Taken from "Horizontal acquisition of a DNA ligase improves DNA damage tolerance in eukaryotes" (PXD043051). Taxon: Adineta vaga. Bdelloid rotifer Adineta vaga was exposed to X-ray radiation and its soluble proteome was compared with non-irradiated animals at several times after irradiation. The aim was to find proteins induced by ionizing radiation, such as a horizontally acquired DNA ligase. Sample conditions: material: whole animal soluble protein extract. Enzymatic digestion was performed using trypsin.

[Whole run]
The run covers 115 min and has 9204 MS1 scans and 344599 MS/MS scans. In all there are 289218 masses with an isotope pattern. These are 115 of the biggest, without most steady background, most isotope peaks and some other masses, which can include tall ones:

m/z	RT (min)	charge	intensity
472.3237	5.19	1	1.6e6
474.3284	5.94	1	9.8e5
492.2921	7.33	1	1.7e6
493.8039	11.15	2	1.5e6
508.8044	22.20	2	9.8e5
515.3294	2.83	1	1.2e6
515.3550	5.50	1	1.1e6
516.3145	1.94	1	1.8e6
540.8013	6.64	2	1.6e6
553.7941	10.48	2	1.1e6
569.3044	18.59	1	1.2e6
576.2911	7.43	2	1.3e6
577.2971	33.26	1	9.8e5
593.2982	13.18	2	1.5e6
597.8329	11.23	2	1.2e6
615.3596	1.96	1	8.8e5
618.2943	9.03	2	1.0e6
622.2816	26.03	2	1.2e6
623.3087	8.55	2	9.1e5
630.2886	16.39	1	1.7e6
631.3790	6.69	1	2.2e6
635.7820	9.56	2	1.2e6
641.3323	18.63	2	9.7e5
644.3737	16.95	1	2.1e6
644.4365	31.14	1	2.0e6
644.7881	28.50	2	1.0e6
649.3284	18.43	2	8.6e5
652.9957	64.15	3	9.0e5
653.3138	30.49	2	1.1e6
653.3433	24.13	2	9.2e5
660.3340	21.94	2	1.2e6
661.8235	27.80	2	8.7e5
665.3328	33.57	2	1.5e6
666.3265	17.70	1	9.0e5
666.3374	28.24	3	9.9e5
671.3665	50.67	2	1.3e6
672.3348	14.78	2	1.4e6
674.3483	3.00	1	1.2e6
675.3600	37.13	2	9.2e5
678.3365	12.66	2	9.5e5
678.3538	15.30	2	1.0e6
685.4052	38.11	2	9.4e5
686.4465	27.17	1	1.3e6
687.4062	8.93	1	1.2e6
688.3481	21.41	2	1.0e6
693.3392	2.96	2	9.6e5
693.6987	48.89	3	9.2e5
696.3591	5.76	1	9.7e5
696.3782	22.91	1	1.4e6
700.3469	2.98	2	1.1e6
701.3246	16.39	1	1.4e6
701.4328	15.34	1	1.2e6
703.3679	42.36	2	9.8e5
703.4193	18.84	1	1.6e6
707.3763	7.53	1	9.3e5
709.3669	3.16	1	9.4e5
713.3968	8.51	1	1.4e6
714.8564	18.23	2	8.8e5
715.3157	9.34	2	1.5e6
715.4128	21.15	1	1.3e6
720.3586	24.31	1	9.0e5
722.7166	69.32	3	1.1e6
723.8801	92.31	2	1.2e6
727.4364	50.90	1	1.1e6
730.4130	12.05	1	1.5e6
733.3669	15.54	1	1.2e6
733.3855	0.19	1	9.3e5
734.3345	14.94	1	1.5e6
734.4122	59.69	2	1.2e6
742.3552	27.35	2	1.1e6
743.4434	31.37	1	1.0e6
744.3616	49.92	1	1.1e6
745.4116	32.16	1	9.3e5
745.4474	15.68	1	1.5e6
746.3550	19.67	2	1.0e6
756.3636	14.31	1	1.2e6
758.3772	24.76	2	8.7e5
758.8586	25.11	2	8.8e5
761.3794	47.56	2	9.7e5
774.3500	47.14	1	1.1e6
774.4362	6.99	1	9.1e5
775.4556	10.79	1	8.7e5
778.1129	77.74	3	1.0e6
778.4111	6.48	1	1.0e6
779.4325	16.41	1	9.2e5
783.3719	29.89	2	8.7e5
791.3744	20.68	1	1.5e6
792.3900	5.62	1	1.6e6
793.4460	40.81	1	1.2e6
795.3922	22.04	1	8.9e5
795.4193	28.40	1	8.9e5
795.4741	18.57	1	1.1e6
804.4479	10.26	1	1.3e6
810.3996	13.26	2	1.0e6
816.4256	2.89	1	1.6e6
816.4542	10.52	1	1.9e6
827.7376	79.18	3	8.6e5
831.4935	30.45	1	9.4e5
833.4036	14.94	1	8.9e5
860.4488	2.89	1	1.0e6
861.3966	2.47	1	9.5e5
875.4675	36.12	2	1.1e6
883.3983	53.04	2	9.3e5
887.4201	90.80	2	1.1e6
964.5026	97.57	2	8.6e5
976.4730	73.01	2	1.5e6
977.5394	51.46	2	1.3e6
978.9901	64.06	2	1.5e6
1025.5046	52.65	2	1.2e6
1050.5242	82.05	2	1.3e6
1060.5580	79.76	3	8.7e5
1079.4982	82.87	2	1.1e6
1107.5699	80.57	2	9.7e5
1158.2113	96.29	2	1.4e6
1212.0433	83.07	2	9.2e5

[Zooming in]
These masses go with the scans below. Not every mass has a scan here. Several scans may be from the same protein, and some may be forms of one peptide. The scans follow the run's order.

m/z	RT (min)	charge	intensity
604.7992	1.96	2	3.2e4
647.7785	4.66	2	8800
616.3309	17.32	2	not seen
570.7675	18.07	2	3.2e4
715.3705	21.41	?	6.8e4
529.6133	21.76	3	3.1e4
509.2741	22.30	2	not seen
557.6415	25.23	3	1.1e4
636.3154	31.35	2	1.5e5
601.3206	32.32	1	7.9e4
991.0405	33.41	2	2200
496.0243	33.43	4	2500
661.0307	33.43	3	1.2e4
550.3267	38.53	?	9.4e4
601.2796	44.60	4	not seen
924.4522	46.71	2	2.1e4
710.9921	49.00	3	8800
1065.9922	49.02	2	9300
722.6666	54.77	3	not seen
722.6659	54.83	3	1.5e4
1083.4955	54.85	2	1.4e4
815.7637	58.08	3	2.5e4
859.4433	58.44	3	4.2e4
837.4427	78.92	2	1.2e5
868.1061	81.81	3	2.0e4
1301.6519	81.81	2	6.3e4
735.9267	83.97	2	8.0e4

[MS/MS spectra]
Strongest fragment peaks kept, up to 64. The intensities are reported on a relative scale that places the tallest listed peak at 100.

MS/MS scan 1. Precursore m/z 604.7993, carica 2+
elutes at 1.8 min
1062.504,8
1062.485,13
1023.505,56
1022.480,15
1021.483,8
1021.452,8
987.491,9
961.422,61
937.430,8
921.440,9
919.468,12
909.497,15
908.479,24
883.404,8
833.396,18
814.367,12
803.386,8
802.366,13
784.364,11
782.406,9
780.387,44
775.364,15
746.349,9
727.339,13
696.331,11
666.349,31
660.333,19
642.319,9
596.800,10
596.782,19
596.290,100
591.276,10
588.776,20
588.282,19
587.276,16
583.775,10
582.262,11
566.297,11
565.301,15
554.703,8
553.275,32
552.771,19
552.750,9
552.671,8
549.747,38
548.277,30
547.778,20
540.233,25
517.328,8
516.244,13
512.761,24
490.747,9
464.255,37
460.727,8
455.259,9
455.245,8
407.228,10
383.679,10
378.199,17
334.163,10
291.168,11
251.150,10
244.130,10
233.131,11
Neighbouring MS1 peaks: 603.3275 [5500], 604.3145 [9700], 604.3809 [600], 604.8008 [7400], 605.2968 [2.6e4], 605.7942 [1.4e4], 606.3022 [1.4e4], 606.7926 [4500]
Call: NADKNTTGPYK
Probability correct: 99%
Source protein: a variant or close relative of non-specific serine/threonine protein kinase (EDS130_LOCUS7710, A0A813X2V2, Adineta ricciae)
Peak identities:
mz,ion
407.228,y3
464.255,y4
565.301,y5
666.349,y6
780.387,y7
908.479,y8
1023.505,y9
547.778,y10²⁺
802.366,b8
1062.485,b10
548.277,y5-NH3
727.339,b7-H2O
784.364,b8-H2O
596.290,prec-NH3²⁺

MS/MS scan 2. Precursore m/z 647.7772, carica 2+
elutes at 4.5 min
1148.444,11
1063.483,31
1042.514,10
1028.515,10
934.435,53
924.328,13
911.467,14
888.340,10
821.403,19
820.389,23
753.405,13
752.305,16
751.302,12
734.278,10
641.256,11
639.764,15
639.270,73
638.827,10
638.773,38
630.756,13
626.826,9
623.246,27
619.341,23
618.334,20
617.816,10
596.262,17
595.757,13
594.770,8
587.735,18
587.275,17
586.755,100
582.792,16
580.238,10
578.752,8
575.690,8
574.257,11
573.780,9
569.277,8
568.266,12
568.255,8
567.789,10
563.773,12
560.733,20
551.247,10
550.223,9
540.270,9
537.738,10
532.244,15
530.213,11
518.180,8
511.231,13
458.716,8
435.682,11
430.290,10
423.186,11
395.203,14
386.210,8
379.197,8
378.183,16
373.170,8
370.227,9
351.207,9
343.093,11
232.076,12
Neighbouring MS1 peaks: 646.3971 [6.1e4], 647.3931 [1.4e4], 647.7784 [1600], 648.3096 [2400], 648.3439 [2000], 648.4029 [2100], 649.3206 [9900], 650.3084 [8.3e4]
Call: C[Carbamidomethyl]AENSDRWEK
Probability correct: 98%
Source protein: a variant or close relative of non-specific serine/threonine protein kinase (EDS130_LOCUS7710, A0A813X2V2, Adineta ricciae)
Peak identities:
mz,ion
618.334,y4
820.389,y6
934.435,y7
1063.483,y8
532.244,y8²⁺
232.076,b2
1148.444,b9
458.716,y7-H2O²⁺
638.773,prec-H2O²⁺
639.270,prec-NH3²⁺

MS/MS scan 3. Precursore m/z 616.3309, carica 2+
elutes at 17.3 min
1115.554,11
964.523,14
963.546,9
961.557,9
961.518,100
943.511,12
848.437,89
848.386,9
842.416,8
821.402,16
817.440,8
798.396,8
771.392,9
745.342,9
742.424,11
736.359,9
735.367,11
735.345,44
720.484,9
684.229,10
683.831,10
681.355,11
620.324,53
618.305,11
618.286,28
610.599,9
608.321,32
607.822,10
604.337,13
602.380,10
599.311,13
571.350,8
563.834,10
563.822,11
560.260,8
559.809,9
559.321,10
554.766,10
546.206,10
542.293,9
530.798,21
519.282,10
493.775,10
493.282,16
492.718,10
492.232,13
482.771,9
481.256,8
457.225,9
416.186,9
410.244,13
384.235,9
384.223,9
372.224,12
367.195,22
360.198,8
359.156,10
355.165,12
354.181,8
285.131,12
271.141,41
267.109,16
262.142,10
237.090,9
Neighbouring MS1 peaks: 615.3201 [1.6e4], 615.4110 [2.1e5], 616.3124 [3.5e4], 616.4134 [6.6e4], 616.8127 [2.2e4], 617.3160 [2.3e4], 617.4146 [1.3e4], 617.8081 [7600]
Call: NGVLIDTEKDK
Probability correct: 99%
Source protein: a variant or close relative of non-specific serine/threonine protein kinase (EDS130_LOCUS7710, A0A813X2V2, Adineta ricciae)
Peak identities:
mz,ion
262.142,y2
519.282,y4
620.324,y5
735.345,y6
848.437,y7
961.518,y8
481.256,y8²⁺
530.798,y9²⁺
271.141,b3
384.223,b4
842.416,b8
372.224,y3-H2O
943.511,y8-H2O
367.195,b4-NH3
607.822,prec-NH3²⁺

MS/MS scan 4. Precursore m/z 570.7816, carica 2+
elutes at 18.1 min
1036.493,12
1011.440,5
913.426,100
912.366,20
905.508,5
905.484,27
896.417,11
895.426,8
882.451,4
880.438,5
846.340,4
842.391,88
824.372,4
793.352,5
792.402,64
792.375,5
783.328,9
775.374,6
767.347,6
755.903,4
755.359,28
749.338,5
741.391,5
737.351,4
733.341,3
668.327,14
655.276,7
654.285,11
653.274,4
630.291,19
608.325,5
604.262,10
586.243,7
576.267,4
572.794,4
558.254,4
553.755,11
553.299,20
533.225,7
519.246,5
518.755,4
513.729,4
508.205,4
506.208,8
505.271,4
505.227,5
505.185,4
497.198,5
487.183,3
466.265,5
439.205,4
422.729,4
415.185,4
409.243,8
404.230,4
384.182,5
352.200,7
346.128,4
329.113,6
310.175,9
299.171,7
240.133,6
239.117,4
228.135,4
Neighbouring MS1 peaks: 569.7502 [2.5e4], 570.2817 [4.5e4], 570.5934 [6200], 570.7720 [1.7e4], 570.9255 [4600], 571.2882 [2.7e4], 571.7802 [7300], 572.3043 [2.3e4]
Call: NLASSDSGVYK
Probability correct: 99%
Source protein: a variant or close relative of non-specific serine/threonine protein kinase (EDS130_LOCUS7710, A0A813X2V2, Adineta ricciae)
Peak identities:
mz,ion
310.175,y2
409.243,y3
466.265,y4
553.299,y5
668.327,y6
755.359,y7
842.391,y8
913.426,y9
228.135,b2
299.171,b3
737.351,y7-H2O
824.372,y8-H2O

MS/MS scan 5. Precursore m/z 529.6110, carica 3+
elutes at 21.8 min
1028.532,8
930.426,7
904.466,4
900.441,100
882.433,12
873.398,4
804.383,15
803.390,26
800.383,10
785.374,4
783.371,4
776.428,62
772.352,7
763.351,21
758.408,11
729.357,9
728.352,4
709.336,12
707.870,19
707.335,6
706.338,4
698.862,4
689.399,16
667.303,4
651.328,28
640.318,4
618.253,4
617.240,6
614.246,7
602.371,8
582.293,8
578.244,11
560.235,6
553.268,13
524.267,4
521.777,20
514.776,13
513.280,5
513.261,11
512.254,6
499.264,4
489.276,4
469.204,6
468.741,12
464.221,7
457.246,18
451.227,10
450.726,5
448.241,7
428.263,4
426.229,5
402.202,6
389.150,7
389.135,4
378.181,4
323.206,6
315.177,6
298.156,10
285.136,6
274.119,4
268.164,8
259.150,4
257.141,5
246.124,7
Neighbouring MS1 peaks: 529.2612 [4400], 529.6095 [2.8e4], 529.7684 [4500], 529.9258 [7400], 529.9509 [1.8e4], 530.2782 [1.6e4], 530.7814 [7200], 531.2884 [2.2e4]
Call: ATLSWKPPKDDGGSK
Probability correct: 99%
Source protein: a variant or close relative of non-specific serine/threonine protein kinase (EDS130_LOCUS7710, A0A813X2V2, Adineta ricciae)
Peak identities:
mz,ion
578.244,y6
706.338,y7
803.390,y8
402.202,y8²⁺
900.441,y9
450.726,y9²⁺
1028.532,y10
514.776,y10²⁺
651.328,y12²⁺
707.870,y13²⁺
560.235,y6-H2O
785.374,y8-H2O
882.433,y9-H2O
698.862,y13-H2O²⁺
268.164,b3-H2O
640.318,b12-NH3²⁺
323.206,internal KPP
499.264,internal SWKP

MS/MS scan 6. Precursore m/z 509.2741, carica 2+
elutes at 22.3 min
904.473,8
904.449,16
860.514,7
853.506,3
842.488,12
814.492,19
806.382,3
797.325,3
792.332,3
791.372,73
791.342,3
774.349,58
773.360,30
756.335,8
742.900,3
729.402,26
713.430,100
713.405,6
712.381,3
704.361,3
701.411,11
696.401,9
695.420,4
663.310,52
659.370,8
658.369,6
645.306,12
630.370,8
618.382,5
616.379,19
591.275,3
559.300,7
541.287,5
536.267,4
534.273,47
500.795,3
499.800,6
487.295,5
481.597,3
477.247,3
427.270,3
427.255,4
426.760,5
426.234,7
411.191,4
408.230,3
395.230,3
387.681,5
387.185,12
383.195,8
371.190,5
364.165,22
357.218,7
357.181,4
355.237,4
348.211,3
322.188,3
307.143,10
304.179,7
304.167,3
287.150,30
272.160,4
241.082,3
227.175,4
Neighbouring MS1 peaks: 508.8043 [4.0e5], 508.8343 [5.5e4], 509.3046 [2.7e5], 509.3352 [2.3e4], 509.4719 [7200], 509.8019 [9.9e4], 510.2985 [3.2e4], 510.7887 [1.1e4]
Call: IIQEGLGC[Carbamidomethyl]K
Probability correct: 65%
Lower-ranked matches: LIQEGIGC[Carbamidomethyl]K, probability 35%
Source protein: a variant or close relative of non-specific serine/threonine protein kinase (EDS130_LOCUS7710, A0A813X2V2, Adineta ricciae)
Peak identities, assuming the first:
mz,ion
307.143,y2
364.165,y3
477.247,y4
534.273,y5
663.310,y6
791.372,y7
904.449,y8
227.175,b2
355.237,b3
645.306,y6-H2O
773.360,y7-H2O
774.349,y7-NH3
387.185,y7-H2O²⁺
387.681,y7-NH3²⁺
371.190,internal IQE
Likely interfering peptide: FRPGTVALR (2+), giving b2 304.179, b5 559.300, y6 616.379, b6 658.369, y7 713.430, b7 729.402, b8 842.488

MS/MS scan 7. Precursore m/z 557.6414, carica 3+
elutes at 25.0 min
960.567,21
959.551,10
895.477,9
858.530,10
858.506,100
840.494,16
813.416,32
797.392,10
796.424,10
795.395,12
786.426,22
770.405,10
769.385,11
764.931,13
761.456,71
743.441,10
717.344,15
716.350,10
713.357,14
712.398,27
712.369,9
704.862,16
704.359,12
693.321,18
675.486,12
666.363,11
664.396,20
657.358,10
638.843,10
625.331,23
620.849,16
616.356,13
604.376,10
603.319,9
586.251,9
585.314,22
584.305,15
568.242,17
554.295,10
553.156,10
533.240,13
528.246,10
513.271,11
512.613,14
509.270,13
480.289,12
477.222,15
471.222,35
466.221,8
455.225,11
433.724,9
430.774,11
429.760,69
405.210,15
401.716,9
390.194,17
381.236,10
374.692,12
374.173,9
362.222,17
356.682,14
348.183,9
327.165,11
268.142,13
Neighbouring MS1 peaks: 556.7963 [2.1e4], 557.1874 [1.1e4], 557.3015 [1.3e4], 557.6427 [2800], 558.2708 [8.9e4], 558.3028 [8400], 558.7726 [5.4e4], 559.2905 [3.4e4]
Call: VKDPNASTPPEFLKK
Probability correct: 99%
Source protein: a variant or close relative of non-specific serine/threonine protein kinase (EDS130_LOCUS7710, A0A813X2V2, Adineta ricciae)
Peak identities:
mz,ion
664.396,y5
761.456,y6
381.236,y6²⁺
858.506,y7
429.760,y7²⁺
959.551,y8
480.289,y8²⁺
786.426,y14²⁺
554.295,b5
625.331,b6
712.369,b7
356.682,b7²⁺
813.416,b8
743.441,y6-H2O
840.494,y7-H2O
795.395,b8-H2O
374.173,internal PEF
455.225,internal KDPN
471.222,internal PPEF
584.305,internal PPEFL

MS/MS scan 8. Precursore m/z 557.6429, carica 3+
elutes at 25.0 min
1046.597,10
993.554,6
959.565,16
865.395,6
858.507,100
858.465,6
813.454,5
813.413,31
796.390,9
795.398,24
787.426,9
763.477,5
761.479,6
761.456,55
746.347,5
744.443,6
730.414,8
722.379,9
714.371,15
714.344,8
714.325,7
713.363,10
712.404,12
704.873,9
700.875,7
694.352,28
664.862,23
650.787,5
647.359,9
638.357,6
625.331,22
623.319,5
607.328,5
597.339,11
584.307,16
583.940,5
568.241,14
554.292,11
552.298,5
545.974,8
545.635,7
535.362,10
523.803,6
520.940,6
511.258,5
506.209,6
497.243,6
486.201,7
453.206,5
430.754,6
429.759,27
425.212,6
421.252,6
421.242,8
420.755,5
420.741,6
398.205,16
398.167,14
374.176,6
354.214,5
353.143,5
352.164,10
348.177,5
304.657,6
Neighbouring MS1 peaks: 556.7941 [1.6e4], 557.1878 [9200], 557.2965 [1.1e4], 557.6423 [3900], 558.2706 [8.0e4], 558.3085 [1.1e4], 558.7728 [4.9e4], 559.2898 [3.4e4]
Same precursor as scan 7 and at about the same time. The peaks in common include that scan's b5, b6, b8, y6, y7, y7²⁺ and y8.
Call: VKDPNASTPPEFLKK
Probability correct: 99%
Source protein: a variant or close relative of non-specific serine/threonine protein kinase (EDS130_LOCUS7710, A0A813X2V2, Adineta ricciae)
Peak identities:
mz,ion
535.362,y4
761.456,y6
858.507,y7
429.759,y7²⁺
959.565,y8
1046.597,y9
523.803,y9²⁺
664.862,y12²⁺
722.379,y13²⁺
554.292,b5
625.331,b6
813.413,b8
420.755,y7-H2O²⁺
421.242,y7-NH3²⁺
713.363,y13-H2O²⁺
607.328,b6-H2O
304.657,b6-NH3²⁺
694.352,b7-H2O
348.177,b7-NH3²⁺
795.398,b8-H2O
796.390,b8-NH3
398.205,b8-H2O²⁺
597.339,a6
398.167,internal DPNA
584.307,internal PPEFL
712.404,internal PPEFLK

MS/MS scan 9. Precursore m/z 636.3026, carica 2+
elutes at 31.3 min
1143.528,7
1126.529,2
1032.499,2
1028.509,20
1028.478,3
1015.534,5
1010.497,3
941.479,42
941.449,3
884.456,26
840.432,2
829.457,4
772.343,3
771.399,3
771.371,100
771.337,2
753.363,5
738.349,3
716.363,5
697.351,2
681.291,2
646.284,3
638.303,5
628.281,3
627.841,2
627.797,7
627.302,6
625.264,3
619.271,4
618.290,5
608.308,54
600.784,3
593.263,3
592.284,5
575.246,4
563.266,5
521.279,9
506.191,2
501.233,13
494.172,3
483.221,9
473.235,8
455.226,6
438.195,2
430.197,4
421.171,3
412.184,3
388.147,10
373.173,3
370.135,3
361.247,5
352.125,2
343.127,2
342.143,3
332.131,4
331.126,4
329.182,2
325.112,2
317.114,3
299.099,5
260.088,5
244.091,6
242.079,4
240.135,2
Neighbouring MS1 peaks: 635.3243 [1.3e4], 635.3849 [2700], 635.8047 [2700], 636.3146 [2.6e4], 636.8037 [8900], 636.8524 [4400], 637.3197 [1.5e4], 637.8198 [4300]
Call: GGDTGLYSC[Carbamidomethyl]TLK
Probability correct: 99%
Source protein: a variant or close relative of non-specific serine/threonine protein kinase (EDS130_LOCUS7710, A0A813X2V2, Adineta ricciae)
Peak identities:
mz,ion
361.247,y3
521.279,y4
608.308,y5
771.371,y6
884.456,y7
941.479,y8
331.126,b4
388.147,b5
501.233,b6
753.363,y6-H2O
370.135,b5-H2O
483.221,b6-H2O
646.284,b7-H2O
473.235,a6
627.302,prec-H2O²⁺

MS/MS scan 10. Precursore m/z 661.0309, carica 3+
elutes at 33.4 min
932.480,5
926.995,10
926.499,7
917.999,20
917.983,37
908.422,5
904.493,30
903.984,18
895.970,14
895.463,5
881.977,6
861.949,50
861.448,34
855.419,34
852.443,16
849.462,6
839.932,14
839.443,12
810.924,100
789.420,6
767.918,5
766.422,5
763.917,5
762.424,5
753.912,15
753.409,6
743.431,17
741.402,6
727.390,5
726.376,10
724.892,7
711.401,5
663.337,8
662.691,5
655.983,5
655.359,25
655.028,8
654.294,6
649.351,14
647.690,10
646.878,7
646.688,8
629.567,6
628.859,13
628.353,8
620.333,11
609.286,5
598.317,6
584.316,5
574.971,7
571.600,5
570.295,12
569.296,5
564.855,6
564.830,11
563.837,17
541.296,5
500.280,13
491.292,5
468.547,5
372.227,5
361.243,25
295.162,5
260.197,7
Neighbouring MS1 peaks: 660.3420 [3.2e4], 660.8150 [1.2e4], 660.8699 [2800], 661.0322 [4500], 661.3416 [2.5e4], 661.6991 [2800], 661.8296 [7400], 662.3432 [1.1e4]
Call: LTREPEEQRVPLGDTLK
Probability correct: 99%
Source protein: a variant or close relative of non-specific serine/threonine protein kinase (EDS130_LOCUS7710, A0A813X2V2, Adineta ricciae)
Peak identities:
mz,ion
260.197,y2
361.243,y3
743.431,y7
563.837,y10²⁺
628.353,y11²⁺
741.402,y13²⁺
500.280,b4
726.376,b6
855.419,b7
570.295,b9²⁺
724.892,b12²⁺
753.409,b13²⁺
810.924,b14²⁺
861.448,b15²⁺
917.983,b16²⁺
491.292,y9-NH3²⁺
852.443,b15-H2O²⁺
655.028,prec-H2O³⁺
655.359,prec-NH3³⁺
861.949,b15²⁺ isotope

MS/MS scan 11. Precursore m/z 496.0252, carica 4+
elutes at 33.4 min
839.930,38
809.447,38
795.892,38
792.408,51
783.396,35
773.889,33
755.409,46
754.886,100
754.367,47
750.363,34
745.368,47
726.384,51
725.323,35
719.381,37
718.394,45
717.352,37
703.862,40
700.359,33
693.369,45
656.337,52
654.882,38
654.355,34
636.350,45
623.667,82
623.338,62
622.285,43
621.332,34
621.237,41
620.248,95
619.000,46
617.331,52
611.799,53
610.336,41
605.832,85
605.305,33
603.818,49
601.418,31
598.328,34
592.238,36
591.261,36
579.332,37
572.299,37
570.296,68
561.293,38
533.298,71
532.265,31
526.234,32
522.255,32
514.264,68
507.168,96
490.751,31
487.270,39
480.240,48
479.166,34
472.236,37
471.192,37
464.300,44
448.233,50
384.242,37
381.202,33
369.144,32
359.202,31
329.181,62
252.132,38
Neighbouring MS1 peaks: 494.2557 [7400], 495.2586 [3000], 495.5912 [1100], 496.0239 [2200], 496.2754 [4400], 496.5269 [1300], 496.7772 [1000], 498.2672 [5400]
Call: LTREPEEQRVPLGDTLK
Probability correct: 90%
Source protein: a variant or close relative of non-specific serine/threonine protein kinase (EDS130_LOCUS7710, A0A813X2V2, Adineta ricciae)
Peak identities:
mz,ion
533.298,y5
623.338,y16³⁺
726.384,b6
570.296,b9²⁺
579.332,b5-H2O
561.293,b9-H2O²⁺
623.667,y16³⁺ isotope

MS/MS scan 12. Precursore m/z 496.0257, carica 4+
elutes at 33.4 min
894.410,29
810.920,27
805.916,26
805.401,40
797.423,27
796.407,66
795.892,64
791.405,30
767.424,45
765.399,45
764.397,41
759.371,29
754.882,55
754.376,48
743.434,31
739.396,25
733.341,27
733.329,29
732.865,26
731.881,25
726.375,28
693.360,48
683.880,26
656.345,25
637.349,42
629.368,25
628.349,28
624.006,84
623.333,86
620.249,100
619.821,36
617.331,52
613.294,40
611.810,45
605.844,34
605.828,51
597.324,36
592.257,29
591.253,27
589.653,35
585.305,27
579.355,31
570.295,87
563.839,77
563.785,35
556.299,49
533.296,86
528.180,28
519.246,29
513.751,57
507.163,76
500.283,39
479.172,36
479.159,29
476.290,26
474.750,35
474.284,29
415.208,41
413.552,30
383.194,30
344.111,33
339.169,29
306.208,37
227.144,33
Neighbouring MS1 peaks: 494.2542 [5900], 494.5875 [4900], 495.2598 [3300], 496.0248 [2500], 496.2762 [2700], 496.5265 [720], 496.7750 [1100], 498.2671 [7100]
The same precursor as scan 11 and at about the same time. The peaks in common include that scan's b6, b9²⁺, y5 and y16³⁺.
Call: LTREPEEQRVPLGDTLK
Probability correct: 99%
Source protein: a variant or close relative of non-specific serine/threonine protein kinase (EDS130_LOCUS7710, A0A813X2V2, Adineta ricciae)
Peak identities:
mz,ion
533.296,y5
743.434,y7
563.839,y10²⁺
628.349,y11²⁺
805.916,y14²⁺
589.653,y15³⁺
623.333,y16³⁺
500.283,b4
597.324,b5
726.375,b6
570.295,b9²⁺
619.821,b10²⁺
413.552,b10³⁺
810.920,b14²⁺
683.880,y12-H2O²⁺
797.423,y14-NH3²⁺
383.194,internal PLGD

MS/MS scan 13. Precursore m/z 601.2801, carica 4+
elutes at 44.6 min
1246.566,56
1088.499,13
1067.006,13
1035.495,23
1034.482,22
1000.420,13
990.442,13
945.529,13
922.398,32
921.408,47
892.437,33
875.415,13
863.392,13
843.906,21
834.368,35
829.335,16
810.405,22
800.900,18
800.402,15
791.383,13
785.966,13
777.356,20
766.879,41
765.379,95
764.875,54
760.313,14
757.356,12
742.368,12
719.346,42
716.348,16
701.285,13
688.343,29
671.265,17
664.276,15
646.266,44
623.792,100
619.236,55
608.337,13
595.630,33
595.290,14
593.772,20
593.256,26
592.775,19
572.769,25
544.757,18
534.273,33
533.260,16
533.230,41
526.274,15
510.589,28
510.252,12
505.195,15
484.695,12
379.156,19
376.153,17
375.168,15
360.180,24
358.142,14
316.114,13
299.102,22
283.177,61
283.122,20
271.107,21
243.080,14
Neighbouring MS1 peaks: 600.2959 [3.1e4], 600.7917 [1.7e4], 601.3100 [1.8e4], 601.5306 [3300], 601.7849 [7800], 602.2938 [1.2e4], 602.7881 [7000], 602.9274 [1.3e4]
Call: NPYDEPSAPGKPEVSDWDKDR
Probability correct: 99%
Source protein: a variant or close relative of non-specific serine/threonine protein kinase (EDS130_LOCUS7710, A0A813X2V2, Adineta ricciae)
Peak identities:
mz,ion
533.260,y4
719.346,y5
360.180,y5²⁺
834.368,y6
921.408,y7
1246.566,y10
623.792,y10²⁺
716.348,y12²⁺
764.875,y13²⁺
510.252,y13³⁺
800.402,y14²⁺
843.906,y15²⁺
892.437,y16²⁺
595.290,y16³⁺
572.769,y20⁴⁺
375.168,b3
619.236,b5
791.383,y14-H2O²⁺
358.142,b3-NH3
283.177,internal PGK
376.153,internal PYD
505.195,internal PYDE
608.337,internal PGKPEV
765.379,y13²⁺ isotope
800.900,y14²⁺ isotope

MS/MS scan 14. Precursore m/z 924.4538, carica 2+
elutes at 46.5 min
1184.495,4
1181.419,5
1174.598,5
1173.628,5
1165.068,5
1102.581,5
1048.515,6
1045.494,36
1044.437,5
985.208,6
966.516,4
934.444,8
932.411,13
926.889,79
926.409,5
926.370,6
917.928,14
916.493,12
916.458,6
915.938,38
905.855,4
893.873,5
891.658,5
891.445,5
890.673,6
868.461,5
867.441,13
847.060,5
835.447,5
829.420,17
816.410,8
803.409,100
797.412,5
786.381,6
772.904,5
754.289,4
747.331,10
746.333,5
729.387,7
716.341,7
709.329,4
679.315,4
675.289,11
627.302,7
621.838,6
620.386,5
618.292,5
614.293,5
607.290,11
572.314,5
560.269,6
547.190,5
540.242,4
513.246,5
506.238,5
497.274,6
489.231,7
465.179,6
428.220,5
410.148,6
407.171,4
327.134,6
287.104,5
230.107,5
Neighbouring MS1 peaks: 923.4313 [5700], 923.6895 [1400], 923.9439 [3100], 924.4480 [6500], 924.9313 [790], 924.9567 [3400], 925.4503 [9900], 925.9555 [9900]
Call: DTSKGADAWIPVTQAC[Carbamidomethyl]K
Probability correct: 99%
Source protein: a variant or close relative of non-specific serine/threonine protein kinase (EDS130_LOCUS7710, A0A813X2V2, Adineta ricciae)
Peak identities:
mz,ion
506.238,y4
607.290,y5
803.409,y7
916.493,y8
1102.581,y9
1173.628,y10
772.904,y14²⁺
816.410,y15²⁺
489.231,b5
560.269,b6
675.289,b7
746.333,b8
932.411,b9
1045.494,b10
786.381,y7-NH3
915.938,prec-NH3²⁺
497.274,internal PVTQA

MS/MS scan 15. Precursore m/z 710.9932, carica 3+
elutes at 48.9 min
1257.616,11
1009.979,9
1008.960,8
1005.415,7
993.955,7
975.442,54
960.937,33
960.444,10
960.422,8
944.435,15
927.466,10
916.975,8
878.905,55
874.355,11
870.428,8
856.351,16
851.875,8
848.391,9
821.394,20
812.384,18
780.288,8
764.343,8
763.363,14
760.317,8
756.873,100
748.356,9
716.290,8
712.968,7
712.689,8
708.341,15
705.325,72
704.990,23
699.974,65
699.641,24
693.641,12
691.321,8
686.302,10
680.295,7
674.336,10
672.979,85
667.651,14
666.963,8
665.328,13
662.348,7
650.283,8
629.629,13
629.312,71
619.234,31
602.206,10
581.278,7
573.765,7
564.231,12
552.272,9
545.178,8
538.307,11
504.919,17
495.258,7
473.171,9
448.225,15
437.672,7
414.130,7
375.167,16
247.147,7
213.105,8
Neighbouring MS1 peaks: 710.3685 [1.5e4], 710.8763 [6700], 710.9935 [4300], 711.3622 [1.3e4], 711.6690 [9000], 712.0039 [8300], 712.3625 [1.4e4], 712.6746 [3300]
Against scan 13, this peptide measures about 271.13 Da lighter. Shared peaks include that scan's b3 and b5. Shifted by that mass, divided by the ion's charge: scan 13's y5 to 448.225 (y3 here), y7 to 650.283 (y5 here), y10 to 975.442 (y8 here), y13²⁺ to 629.312 (y11²⁺ here), y15²⁺ to 708.341 (y13²⁺ here).
Call: NPYDEPSAPGKPEVSDWDK
Probability correct: 99%
Source protein: a variant or close relative of non-specific serine/threonine protein kinase (EDS130_LOCUS7710, A0A813X2V2, Adineta ricciae)
Peak identities:
mz,ion
448.225,y3
650.283,y5
975.442,y8
552.272,y9²⁺
1257.616,y11
629.312,y11²⁺
708.341,y13²⁺
756.873,y14²⁺
821.394,y15²⁺
878.905,y16²⁺
960.444,y17²⁺
1008.960,y18²⁺
672.979,y18³⁺
375.167,b3
619.234,b5
716.290,b6
874.355,b8
748.356,y14-NH3²⁺
812.384,y15-H2O²⁺
473.171,b4-NH3
602.206,b5-NH3
856.351,b8-H2O
704.990,prec-H2O³⁺
705.325,prec-NH3³⁺

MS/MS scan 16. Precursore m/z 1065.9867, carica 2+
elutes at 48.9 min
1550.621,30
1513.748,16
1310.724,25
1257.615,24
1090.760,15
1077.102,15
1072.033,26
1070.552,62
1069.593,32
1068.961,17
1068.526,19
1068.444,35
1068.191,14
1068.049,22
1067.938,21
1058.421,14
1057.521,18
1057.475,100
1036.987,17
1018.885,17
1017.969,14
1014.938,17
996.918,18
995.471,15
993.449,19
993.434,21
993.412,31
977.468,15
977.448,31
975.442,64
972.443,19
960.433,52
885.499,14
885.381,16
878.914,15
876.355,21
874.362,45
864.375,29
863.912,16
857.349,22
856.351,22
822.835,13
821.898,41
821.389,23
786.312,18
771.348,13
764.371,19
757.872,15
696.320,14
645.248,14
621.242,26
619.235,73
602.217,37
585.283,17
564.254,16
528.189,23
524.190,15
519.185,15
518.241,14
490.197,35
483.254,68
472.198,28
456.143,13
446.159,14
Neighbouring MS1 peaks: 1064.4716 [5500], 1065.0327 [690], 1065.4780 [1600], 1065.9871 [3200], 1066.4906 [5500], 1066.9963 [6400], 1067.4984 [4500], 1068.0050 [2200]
Same neutral mass as scan 15, at another charge and at about the same time. Recurring here: scan 15's b5, b8, y8, y11, y15²⁺, y16²⁺ and y17²⁺.
Call: NPYDEPSAPGKPEVSDWDK
Probability correct: 90%
Source protein: a variant or close relative of non-specific serine/threonine protein kinase (EDS130_LOCUS7710, A0A813X2V2, Adineta ricciae)
Peak identities:
mz,ion
975.442,y8
1257.615,y11
821.389,y15²⁺
878.914,y16²⁺
960.433,y17²⁺
490.197,b4
619.235,b5
874.362,b8
602.217,b5-NH3
856.351,b8-H2O
1057.475,prec-NH3²⁺
821.898,y15²⁺ isotope
857.349,b8-H2O isotope

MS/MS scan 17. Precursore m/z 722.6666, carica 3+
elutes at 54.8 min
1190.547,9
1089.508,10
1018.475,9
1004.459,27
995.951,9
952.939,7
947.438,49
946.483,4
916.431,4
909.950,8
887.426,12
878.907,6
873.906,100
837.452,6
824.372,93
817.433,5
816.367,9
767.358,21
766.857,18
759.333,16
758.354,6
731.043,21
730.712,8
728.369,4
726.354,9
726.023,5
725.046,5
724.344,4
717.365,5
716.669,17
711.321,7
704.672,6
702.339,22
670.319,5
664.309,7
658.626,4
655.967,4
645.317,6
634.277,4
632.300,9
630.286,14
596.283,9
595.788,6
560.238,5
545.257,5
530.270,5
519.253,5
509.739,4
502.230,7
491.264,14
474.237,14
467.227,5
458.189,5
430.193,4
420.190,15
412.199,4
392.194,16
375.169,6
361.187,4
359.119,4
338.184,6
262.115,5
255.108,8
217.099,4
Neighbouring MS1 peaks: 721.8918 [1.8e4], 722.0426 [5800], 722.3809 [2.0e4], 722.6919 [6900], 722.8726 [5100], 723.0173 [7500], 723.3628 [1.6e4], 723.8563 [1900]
Call: GTNFVDENVTAMKEYEYR
Probability correct: 99%
Source protein: a variant or close relative of non-specific serine/threonine protein kinase (EDS130_LOCUS7710, A0A813X2V2, Adineta ricciae)
Peak identities:
mz,ion
338.184,y2
467.227,y3
630.286,y4
759.333,y5
887.426,y6
1018.475,y7
509.739,y7²⁺
1089.508,y8
545.257,y8²⁺
1190.547,y9
595.788,y9²⁺
645.317,y10²⁺
702.339,y11²⁺
766.857,y12²⁺
824.372,y13²⁺
873.906,y14²⁺
947.438,y15²⁺
1004.459,y16²⁺
420.190,b4
519.253,b5
634.277,b6
758.354,y12-NH3²⁺
995.951,y16-NH3²⁺
255.108,b3-H2O
502.230,b5-NH3
392.194,a4
491.264,a5
716.669,prec-H2O³⁺
359.119,internal DEN
361.187,internal NFV
458.189,internal VDEN
767.358,y12²⁺ isotope

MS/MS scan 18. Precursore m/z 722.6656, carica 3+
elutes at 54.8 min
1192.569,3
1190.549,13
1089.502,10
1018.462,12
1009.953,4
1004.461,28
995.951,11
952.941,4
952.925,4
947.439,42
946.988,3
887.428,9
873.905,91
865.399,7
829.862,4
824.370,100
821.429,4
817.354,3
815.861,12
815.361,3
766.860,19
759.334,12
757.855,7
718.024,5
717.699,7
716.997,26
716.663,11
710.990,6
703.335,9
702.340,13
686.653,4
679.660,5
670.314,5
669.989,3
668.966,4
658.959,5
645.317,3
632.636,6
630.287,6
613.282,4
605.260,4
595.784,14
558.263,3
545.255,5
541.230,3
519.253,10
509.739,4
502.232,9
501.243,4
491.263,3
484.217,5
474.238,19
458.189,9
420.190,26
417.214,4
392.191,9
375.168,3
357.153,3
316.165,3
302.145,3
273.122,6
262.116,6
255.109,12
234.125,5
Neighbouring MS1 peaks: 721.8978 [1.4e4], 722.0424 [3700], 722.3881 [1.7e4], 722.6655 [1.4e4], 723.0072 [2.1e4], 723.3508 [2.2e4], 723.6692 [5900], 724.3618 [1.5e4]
Same precursor as scan 17 and at about the same time. Recurring here: scan 17's y9²⁺, y10²⁺, y11²⁺, y12²⁺, y13²⁺, y14²⁺, y15²⁺ and y16²⁺.
Call: GTNFVDENVTAMKEYEYR
Probability correct: 99%
Source protein: a variant or close relative of non-specific serine/threonine protein kinase (EDS130_LOCUS7710, A0A813X2V2, Adineta ricciae)
Peak identities:
mz,ion
630.287,y4
759.334,y5
887.428,y6
1018.462,y7
509.739,y7²⁺
1089.502,y8
545.255,y8²⁺
1190.549,y9
595.784,y9²⁺
645.317,y10²⁺
702.340,y11²⁺
766.860,y12²⁺
824.370,y13²⁺
873.905,y14²⁺
947.439,y15²⁺
1004.461,y16²⁺
273.122,b3
420.190,b4
519.253,b5
757.855,y12-H2O²⁺
815.361,y13-H2O²⁺
815.861,y13-NH3²⁺
865.399,y14-NH3²⁺
995.951,y16-NH3²⁺
255.109,b3-H2O
501.243,b5-H2O
502.232,b5-NH3
392.191,a4
491.263,a5
716.663,prec-H2O³⁺
716.997,prec-NH3³⁺
458.189,internal VDEN

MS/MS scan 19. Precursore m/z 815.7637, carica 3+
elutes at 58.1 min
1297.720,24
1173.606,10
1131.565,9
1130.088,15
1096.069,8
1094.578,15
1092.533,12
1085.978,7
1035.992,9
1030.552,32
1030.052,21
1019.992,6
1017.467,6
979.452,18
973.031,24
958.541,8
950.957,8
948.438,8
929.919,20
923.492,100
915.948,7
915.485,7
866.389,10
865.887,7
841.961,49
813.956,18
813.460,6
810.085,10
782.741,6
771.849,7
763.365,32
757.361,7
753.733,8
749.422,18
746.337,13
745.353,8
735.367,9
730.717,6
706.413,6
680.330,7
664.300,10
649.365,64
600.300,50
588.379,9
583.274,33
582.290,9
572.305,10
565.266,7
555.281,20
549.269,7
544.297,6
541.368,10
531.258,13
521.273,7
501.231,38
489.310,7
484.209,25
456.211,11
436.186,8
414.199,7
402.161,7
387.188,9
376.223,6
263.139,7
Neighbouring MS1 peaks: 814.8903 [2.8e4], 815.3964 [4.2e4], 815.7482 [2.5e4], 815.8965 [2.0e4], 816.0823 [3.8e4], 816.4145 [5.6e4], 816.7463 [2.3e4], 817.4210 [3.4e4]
Call: VSAENLYGQSVPLEC[Carbamidomethyl]EKPIIAK
Probability correct: 90%
Source protein: a variant or close relative of non-specific serine/threonine protein kinase (EDS130_LOCUS7710, A0A813X2V2, Adineta ricciae)
Peak identities:
mz,ion
541.368,y5
958.541,y8
544.297,y9²⁺
1297.720,y11
649.365,y11²⁺
973.031,y17²⁺
1030.052,y18²⁺
1094.578,y19²⁺
1130.088,y20²⁺
753.733,y20³⁺
1173.606,y21²⁺
782.741,y21³⁺
387.188,b4
501.231,b5
484.209,b5-NH3
810.085,prec-NH3³⁺
402.161,internal SAEN
436.186,internal YGQS
757.361,internal PLEC[Carbamidomethyl]EK
1030.552,y18²⁺ isotope

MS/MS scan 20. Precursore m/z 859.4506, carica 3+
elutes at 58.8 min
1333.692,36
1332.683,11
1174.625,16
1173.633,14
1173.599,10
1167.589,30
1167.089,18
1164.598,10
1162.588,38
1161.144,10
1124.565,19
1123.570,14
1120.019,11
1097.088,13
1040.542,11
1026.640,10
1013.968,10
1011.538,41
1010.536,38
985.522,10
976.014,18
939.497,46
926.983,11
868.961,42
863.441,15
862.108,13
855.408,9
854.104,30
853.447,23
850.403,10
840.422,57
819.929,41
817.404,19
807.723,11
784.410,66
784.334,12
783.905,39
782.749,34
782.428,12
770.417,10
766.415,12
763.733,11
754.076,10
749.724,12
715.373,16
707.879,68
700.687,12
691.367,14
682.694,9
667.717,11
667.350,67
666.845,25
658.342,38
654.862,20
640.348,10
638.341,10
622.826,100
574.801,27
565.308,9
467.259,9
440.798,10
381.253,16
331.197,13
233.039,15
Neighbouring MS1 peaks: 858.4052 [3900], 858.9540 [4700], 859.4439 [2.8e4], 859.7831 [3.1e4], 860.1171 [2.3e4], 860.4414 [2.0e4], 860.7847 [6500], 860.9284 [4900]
Call: TEGPIQARPPDVAPHAVGFSAFSPK
Probability correct: 99%
Source protein: a variant or close relative of non-specific serine/threonine protein kinase (EDS130_LOCUS7710, A0A813X2V2, Adineta ricciae)
Peak identities:
mz,ion
331.197,y3
840.422,y8
939.497,y9
1010.536,y10
622.826,y12²⁺
658.342,y13²⁺
707.879,y14²⁺
976.014,y19²⁺
1173.633,y23²⁺
782.749,y23³⁺
853.447,b8
1162.588,b11
1332.683,b13
666.845,b13²⁺
715.373,b14²⁺
783.905,b15²⁺
868.961,b17²⁺
1123.570,b22²⁺
1167.089,b23²⁺
1164.598,y23-H2O²⁺
784.410,b15²⁺ isotope
1011.538,y10 isotope
1167.589,b23²⁺ isotope

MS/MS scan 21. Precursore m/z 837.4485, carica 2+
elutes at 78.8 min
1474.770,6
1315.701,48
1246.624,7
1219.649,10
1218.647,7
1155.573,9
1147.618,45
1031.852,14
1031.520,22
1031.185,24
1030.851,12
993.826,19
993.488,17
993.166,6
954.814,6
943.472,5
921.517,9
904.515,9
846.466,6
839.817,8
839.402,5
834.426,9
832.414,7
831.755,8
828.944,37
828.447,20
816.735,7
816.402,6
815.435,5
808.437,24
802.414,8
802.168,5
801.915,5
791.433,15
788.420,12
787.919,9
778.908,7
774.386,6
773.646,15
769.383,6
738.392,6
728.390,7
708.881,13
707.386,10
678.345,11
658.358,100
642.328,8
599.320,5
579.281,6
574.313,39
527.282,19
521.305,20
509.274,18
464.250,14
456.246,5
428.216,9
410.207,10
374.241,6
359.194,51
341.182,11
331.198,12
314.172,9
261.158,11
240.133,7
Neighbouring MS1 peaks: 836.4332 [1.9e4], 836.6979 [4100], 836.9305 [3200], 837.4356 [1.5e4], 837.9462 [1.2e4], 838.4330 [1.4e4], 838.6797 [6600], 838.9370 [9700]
Call: VTGTPAPEITWFLNK
Probability correct: 99%
Source protein: a variant or close relative of non-specific serine/threonine protein kinase (EDS130_LOCUS7710, A0A813X2V2, Adineta ricciae)
Peak identities:
mz,ion
261.158,y2
374.241,y3
521.305,y4
707.386,y5
808.437,y6
921.517,y7
1147.618,y9
574.313,y9²⁺
1218.647,y10
1315.701,y11
658.358,y11²⁺
708.881,y12²⁺
787.919,y14²⁺
359.194,b4
456.246,b5
527.282,b6
728.390,y13-H2O²⁺
778.908,y14-H2O²⁺
240.133,b3-H2O
341.182,b4-H2O
509.274,b6-H2O
331.198,a4
828.447,prec-H2O²⁺
828.944,prec-NH3²⁺
774.386,internal PEITWF
788.420,y14²⁺ isotope
1219.649,y10 isotope

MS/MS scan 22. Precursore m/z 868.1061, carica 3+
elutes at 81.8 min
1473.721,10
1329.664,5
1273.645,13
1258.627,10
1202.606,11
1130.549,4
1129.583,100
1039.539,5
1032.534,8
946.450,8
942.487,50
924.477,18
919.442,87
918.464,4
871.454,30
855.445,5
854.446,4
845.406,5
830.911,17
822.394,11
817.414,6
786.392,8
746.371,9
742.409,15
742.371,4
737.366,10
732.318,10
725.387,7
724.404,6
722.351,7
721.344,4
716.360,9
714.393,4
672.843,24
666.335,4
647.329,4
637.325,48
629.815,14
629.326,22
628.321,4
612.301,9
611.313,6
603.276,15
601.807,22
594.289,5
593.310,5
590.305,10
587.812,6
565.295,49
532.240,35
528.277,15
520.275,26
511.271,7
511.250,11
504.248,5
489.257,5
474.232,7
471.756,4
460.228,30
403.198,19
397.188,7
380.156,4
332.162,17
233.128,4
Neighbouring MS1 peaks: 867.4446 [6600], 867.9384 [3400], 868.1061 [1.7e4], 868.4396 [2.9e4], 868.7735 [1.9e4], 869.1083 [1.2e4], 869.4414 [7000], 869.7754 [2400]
Call: QGQTITLEAPYAAEPLPTMTWQR
Probability correct: 99%
Source protein: a variant or close relative of non-specific serine/threonine protein kinase (EDS130_LOCUS7710, A0A813X2V2, Adineta ricciae)
Peak identities:
mz,ion
489.257,y3
590.305,y4
721.344,y5
822.394,y6
919.442,y7
460.228,y7²⁺
1032.534,y8
1129.583,y9
565.295,y9²⁺
1258.627,y10
629.815,y10²⁺
1329.664,y11
830.911,y14²⁺
528.277,b5
629.326,b6
742.409,b7
871.454,b8
942.487,b9
1039.539,b10
1202.606,b11
1273.645,b12
1473.721,b14
511.250,b5-NH3
611.313,b6-H2O
612.301,b6-NH3
724.404,b7-H2O
725.387,b7-NH3
924.477,b9-H2O
332.162,internal APY
403.198,internal APYA
532.240,internal PYAAE

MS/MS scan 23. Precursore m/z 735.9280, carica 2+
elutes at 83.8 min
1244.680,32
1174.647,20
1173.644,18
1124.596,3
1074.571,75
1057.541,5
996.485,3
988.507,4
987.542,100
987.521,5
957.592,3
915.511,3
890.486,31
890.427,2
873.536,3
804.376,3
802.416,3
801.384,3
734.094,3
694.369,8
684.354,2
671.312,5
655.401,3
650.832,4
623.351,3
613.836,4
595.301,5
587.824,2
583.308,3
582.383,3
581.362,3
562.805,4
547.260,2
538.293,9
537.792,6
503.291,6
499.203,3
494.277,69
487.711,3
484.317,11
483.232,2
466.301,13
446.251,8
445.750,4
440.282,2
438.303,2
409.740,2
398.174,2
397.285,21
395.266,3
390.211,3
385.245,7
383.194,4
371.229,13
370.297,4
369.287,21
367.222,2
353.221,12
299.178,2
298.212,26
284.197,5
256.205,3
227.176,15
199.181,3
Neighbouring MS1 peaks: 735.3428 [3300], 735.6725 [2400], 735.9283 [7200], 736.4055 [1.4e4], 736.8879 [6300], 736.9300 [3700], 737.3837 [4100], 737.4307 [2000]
Call: ILAVSPPVVSWFR
Probability correct: 50%
Lower-ranked matches: IIAVSPPVVSWFR, probability 50%
Source protein: a variant or close relative of non-specific serine/threonine protein kinase (EDS130_LOCUS7710, A0A813X2V2, Adineta ricciae)
Peak identities, assuming the first:
mz,ion
595.301,y4
694.369,y5
890.486,y7
445.750,y7²⁺
987.542,y8
494.277,y8²⁺
1074.571,y9
537.792,y9²⁺
1173.644,y10
1244.680,y11
227.176,b2
298.212,b3
397.285,b4
484.317,b5
581.362,b6
1057.541,y9-NH3
613.836,y11-H2O²⁺
466.301,b5-H2O
199.181,a2
369.287,a4
284.197,internal LAV
371.229,internal LAVS
1174.647,y10 isotope

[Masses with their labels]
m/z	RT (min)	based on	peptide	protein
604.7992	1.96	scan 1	NADKNTTGPYK	a variant or close relative of non-specific serine/threonine protein kinase (A0A813X2V2)
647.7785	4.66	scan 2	C[Carbamidomethyl]AENSDRWEK	a variant or close relative of non-specific serine/threonine protein kinase (A0A813X2V2)
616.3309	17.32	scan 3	NGVLIDTEKDK	a variant or close relative of non-specific serine/threonine protein kinase (A0A813X2V2)
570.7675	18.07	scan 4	NLASSDSGVYK	a variant or close relative of non-specific serine/threonine protein kinase (A0A813X2V2)
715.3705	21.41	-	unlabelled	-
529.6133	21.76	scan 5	ATLSWKPPKDDGGSK	a variant or close relative of non-specific serine/threonine protein kinase (A0A813X2V2)
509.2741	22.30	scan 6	IIQEGLGC[Carbamidomethyl]K (I or L uncertain)	a variant or close relative of non-specific serine/threonine protein kinase (A0A813X2V2)
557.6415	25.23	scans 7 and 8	VKDPNASTPPEFLKK	a variant or close relative of non-specific serine/threonine protein kinase (A0A813X2V2)
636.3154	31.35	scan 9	GGDTGLYSC[Carbamidomethyl]TLK	a variant or close relative of non-specific serine/threonine protein kinase (A0A813X2V2)
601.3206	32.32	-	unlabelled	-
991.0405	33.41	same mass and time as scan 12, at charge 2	LTREPEEQRVPLGDTLK	a variant or close relative of non-specific serine/threonine protein kinase (A0A813X2V2)
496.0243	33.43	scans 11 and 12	LTREPEEQRVPLGDTLK	a variant or close relative of non-specific serine/threonine protein kinase (A0A813X2V2)
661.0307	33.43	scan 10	LTREPEEQRVPLGDTLK	a variant or close relative of non-specific serine/threonine protein kinase (A0A813X2V2)
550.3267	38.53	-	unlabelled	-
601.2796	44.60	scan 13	NPYDEPSAPGKPEVSDWDKDR	a variant or close relative of non-specific serine/threonine protein kinase (A0A813X2V2)
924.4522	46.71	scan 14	DTSKGADAWIPVTQAC[Carbamidomethyl]K	a variant or close relative of non-specific serine/threonine protein kinase (A0A813X2V2)
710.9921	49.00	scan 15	NPYDEPSAPGKPEVSDWDK	a variant or close relative of non-specific serine/threonine protein kinase (A0A813X2V2)
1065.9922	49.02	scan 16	NPYDEPSAPGKPEVSDWDK	a variant or close relative of non-specific serine/threonine protein kinase (A0A813X2V2)
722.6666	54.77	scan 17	GTNFVDENVTAMKEYEYR	a variant or close relative of non-specific serine/threonine protein kinase (A0A813X2V2)
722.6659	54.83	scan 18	GTNFVDENVTAMKEYEYR	a variant or close relative of non-specific serine/threonine protein kinase (A0A813X2V2)
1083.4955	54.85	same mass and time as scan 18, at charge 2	GTNFVDENVTAMKEYEYR	a variant or close relative of non-specific serine/threonine protein kinase (A0A813X2V2)
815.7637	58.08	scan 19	VSAENLYGQSVPLEC[Carbamidomethyl]EKPIIAK	a variant or close relative of non-specific serine/threonine protein kinase (A0A813X2V2)
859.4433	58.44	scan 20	TEGPIQARPPDVAPHAVGFSAFSPK	a variant or close relative of non-specific serine/threonine protein kinase (A0A813X2V2)
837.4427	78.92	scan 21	VTGTPAPEITWFLNK	a variant or close relative of non-specific serine/threonine protein kinase (A0A813X2V2)
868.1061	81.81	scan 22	QGQTITLEAPYAAEPLPTMTWQR	a variant or close relative of non-specific serine/threonine protein kinase (A0A813X2V2)
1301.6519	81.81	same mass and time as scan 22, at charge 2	QGQTITLEAPYAAEPLPTMTWQR	a variant or close relative of non-specific serine/threonine protein kinase (A0A813X2V2)
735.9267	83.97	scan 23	ILAVSPPVVSWFR (I or L uncertain)	a variant or close relative of non-specific serine/threonine protein kinase (A0A813X2V2)

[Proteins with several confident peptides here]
- Scans 1, 2, 3, 4, 5, 6, 7, 8, 9, 10, 11, 12, 13, 14, 15, 16, 17, 18, 19, 20, 21, 22 and 23: 18 peptides of non-specific serine/threonine protein kinase (EDS130_LOCUS7710, A0A813X2V2, Adineta ricciae) or of its close relatives.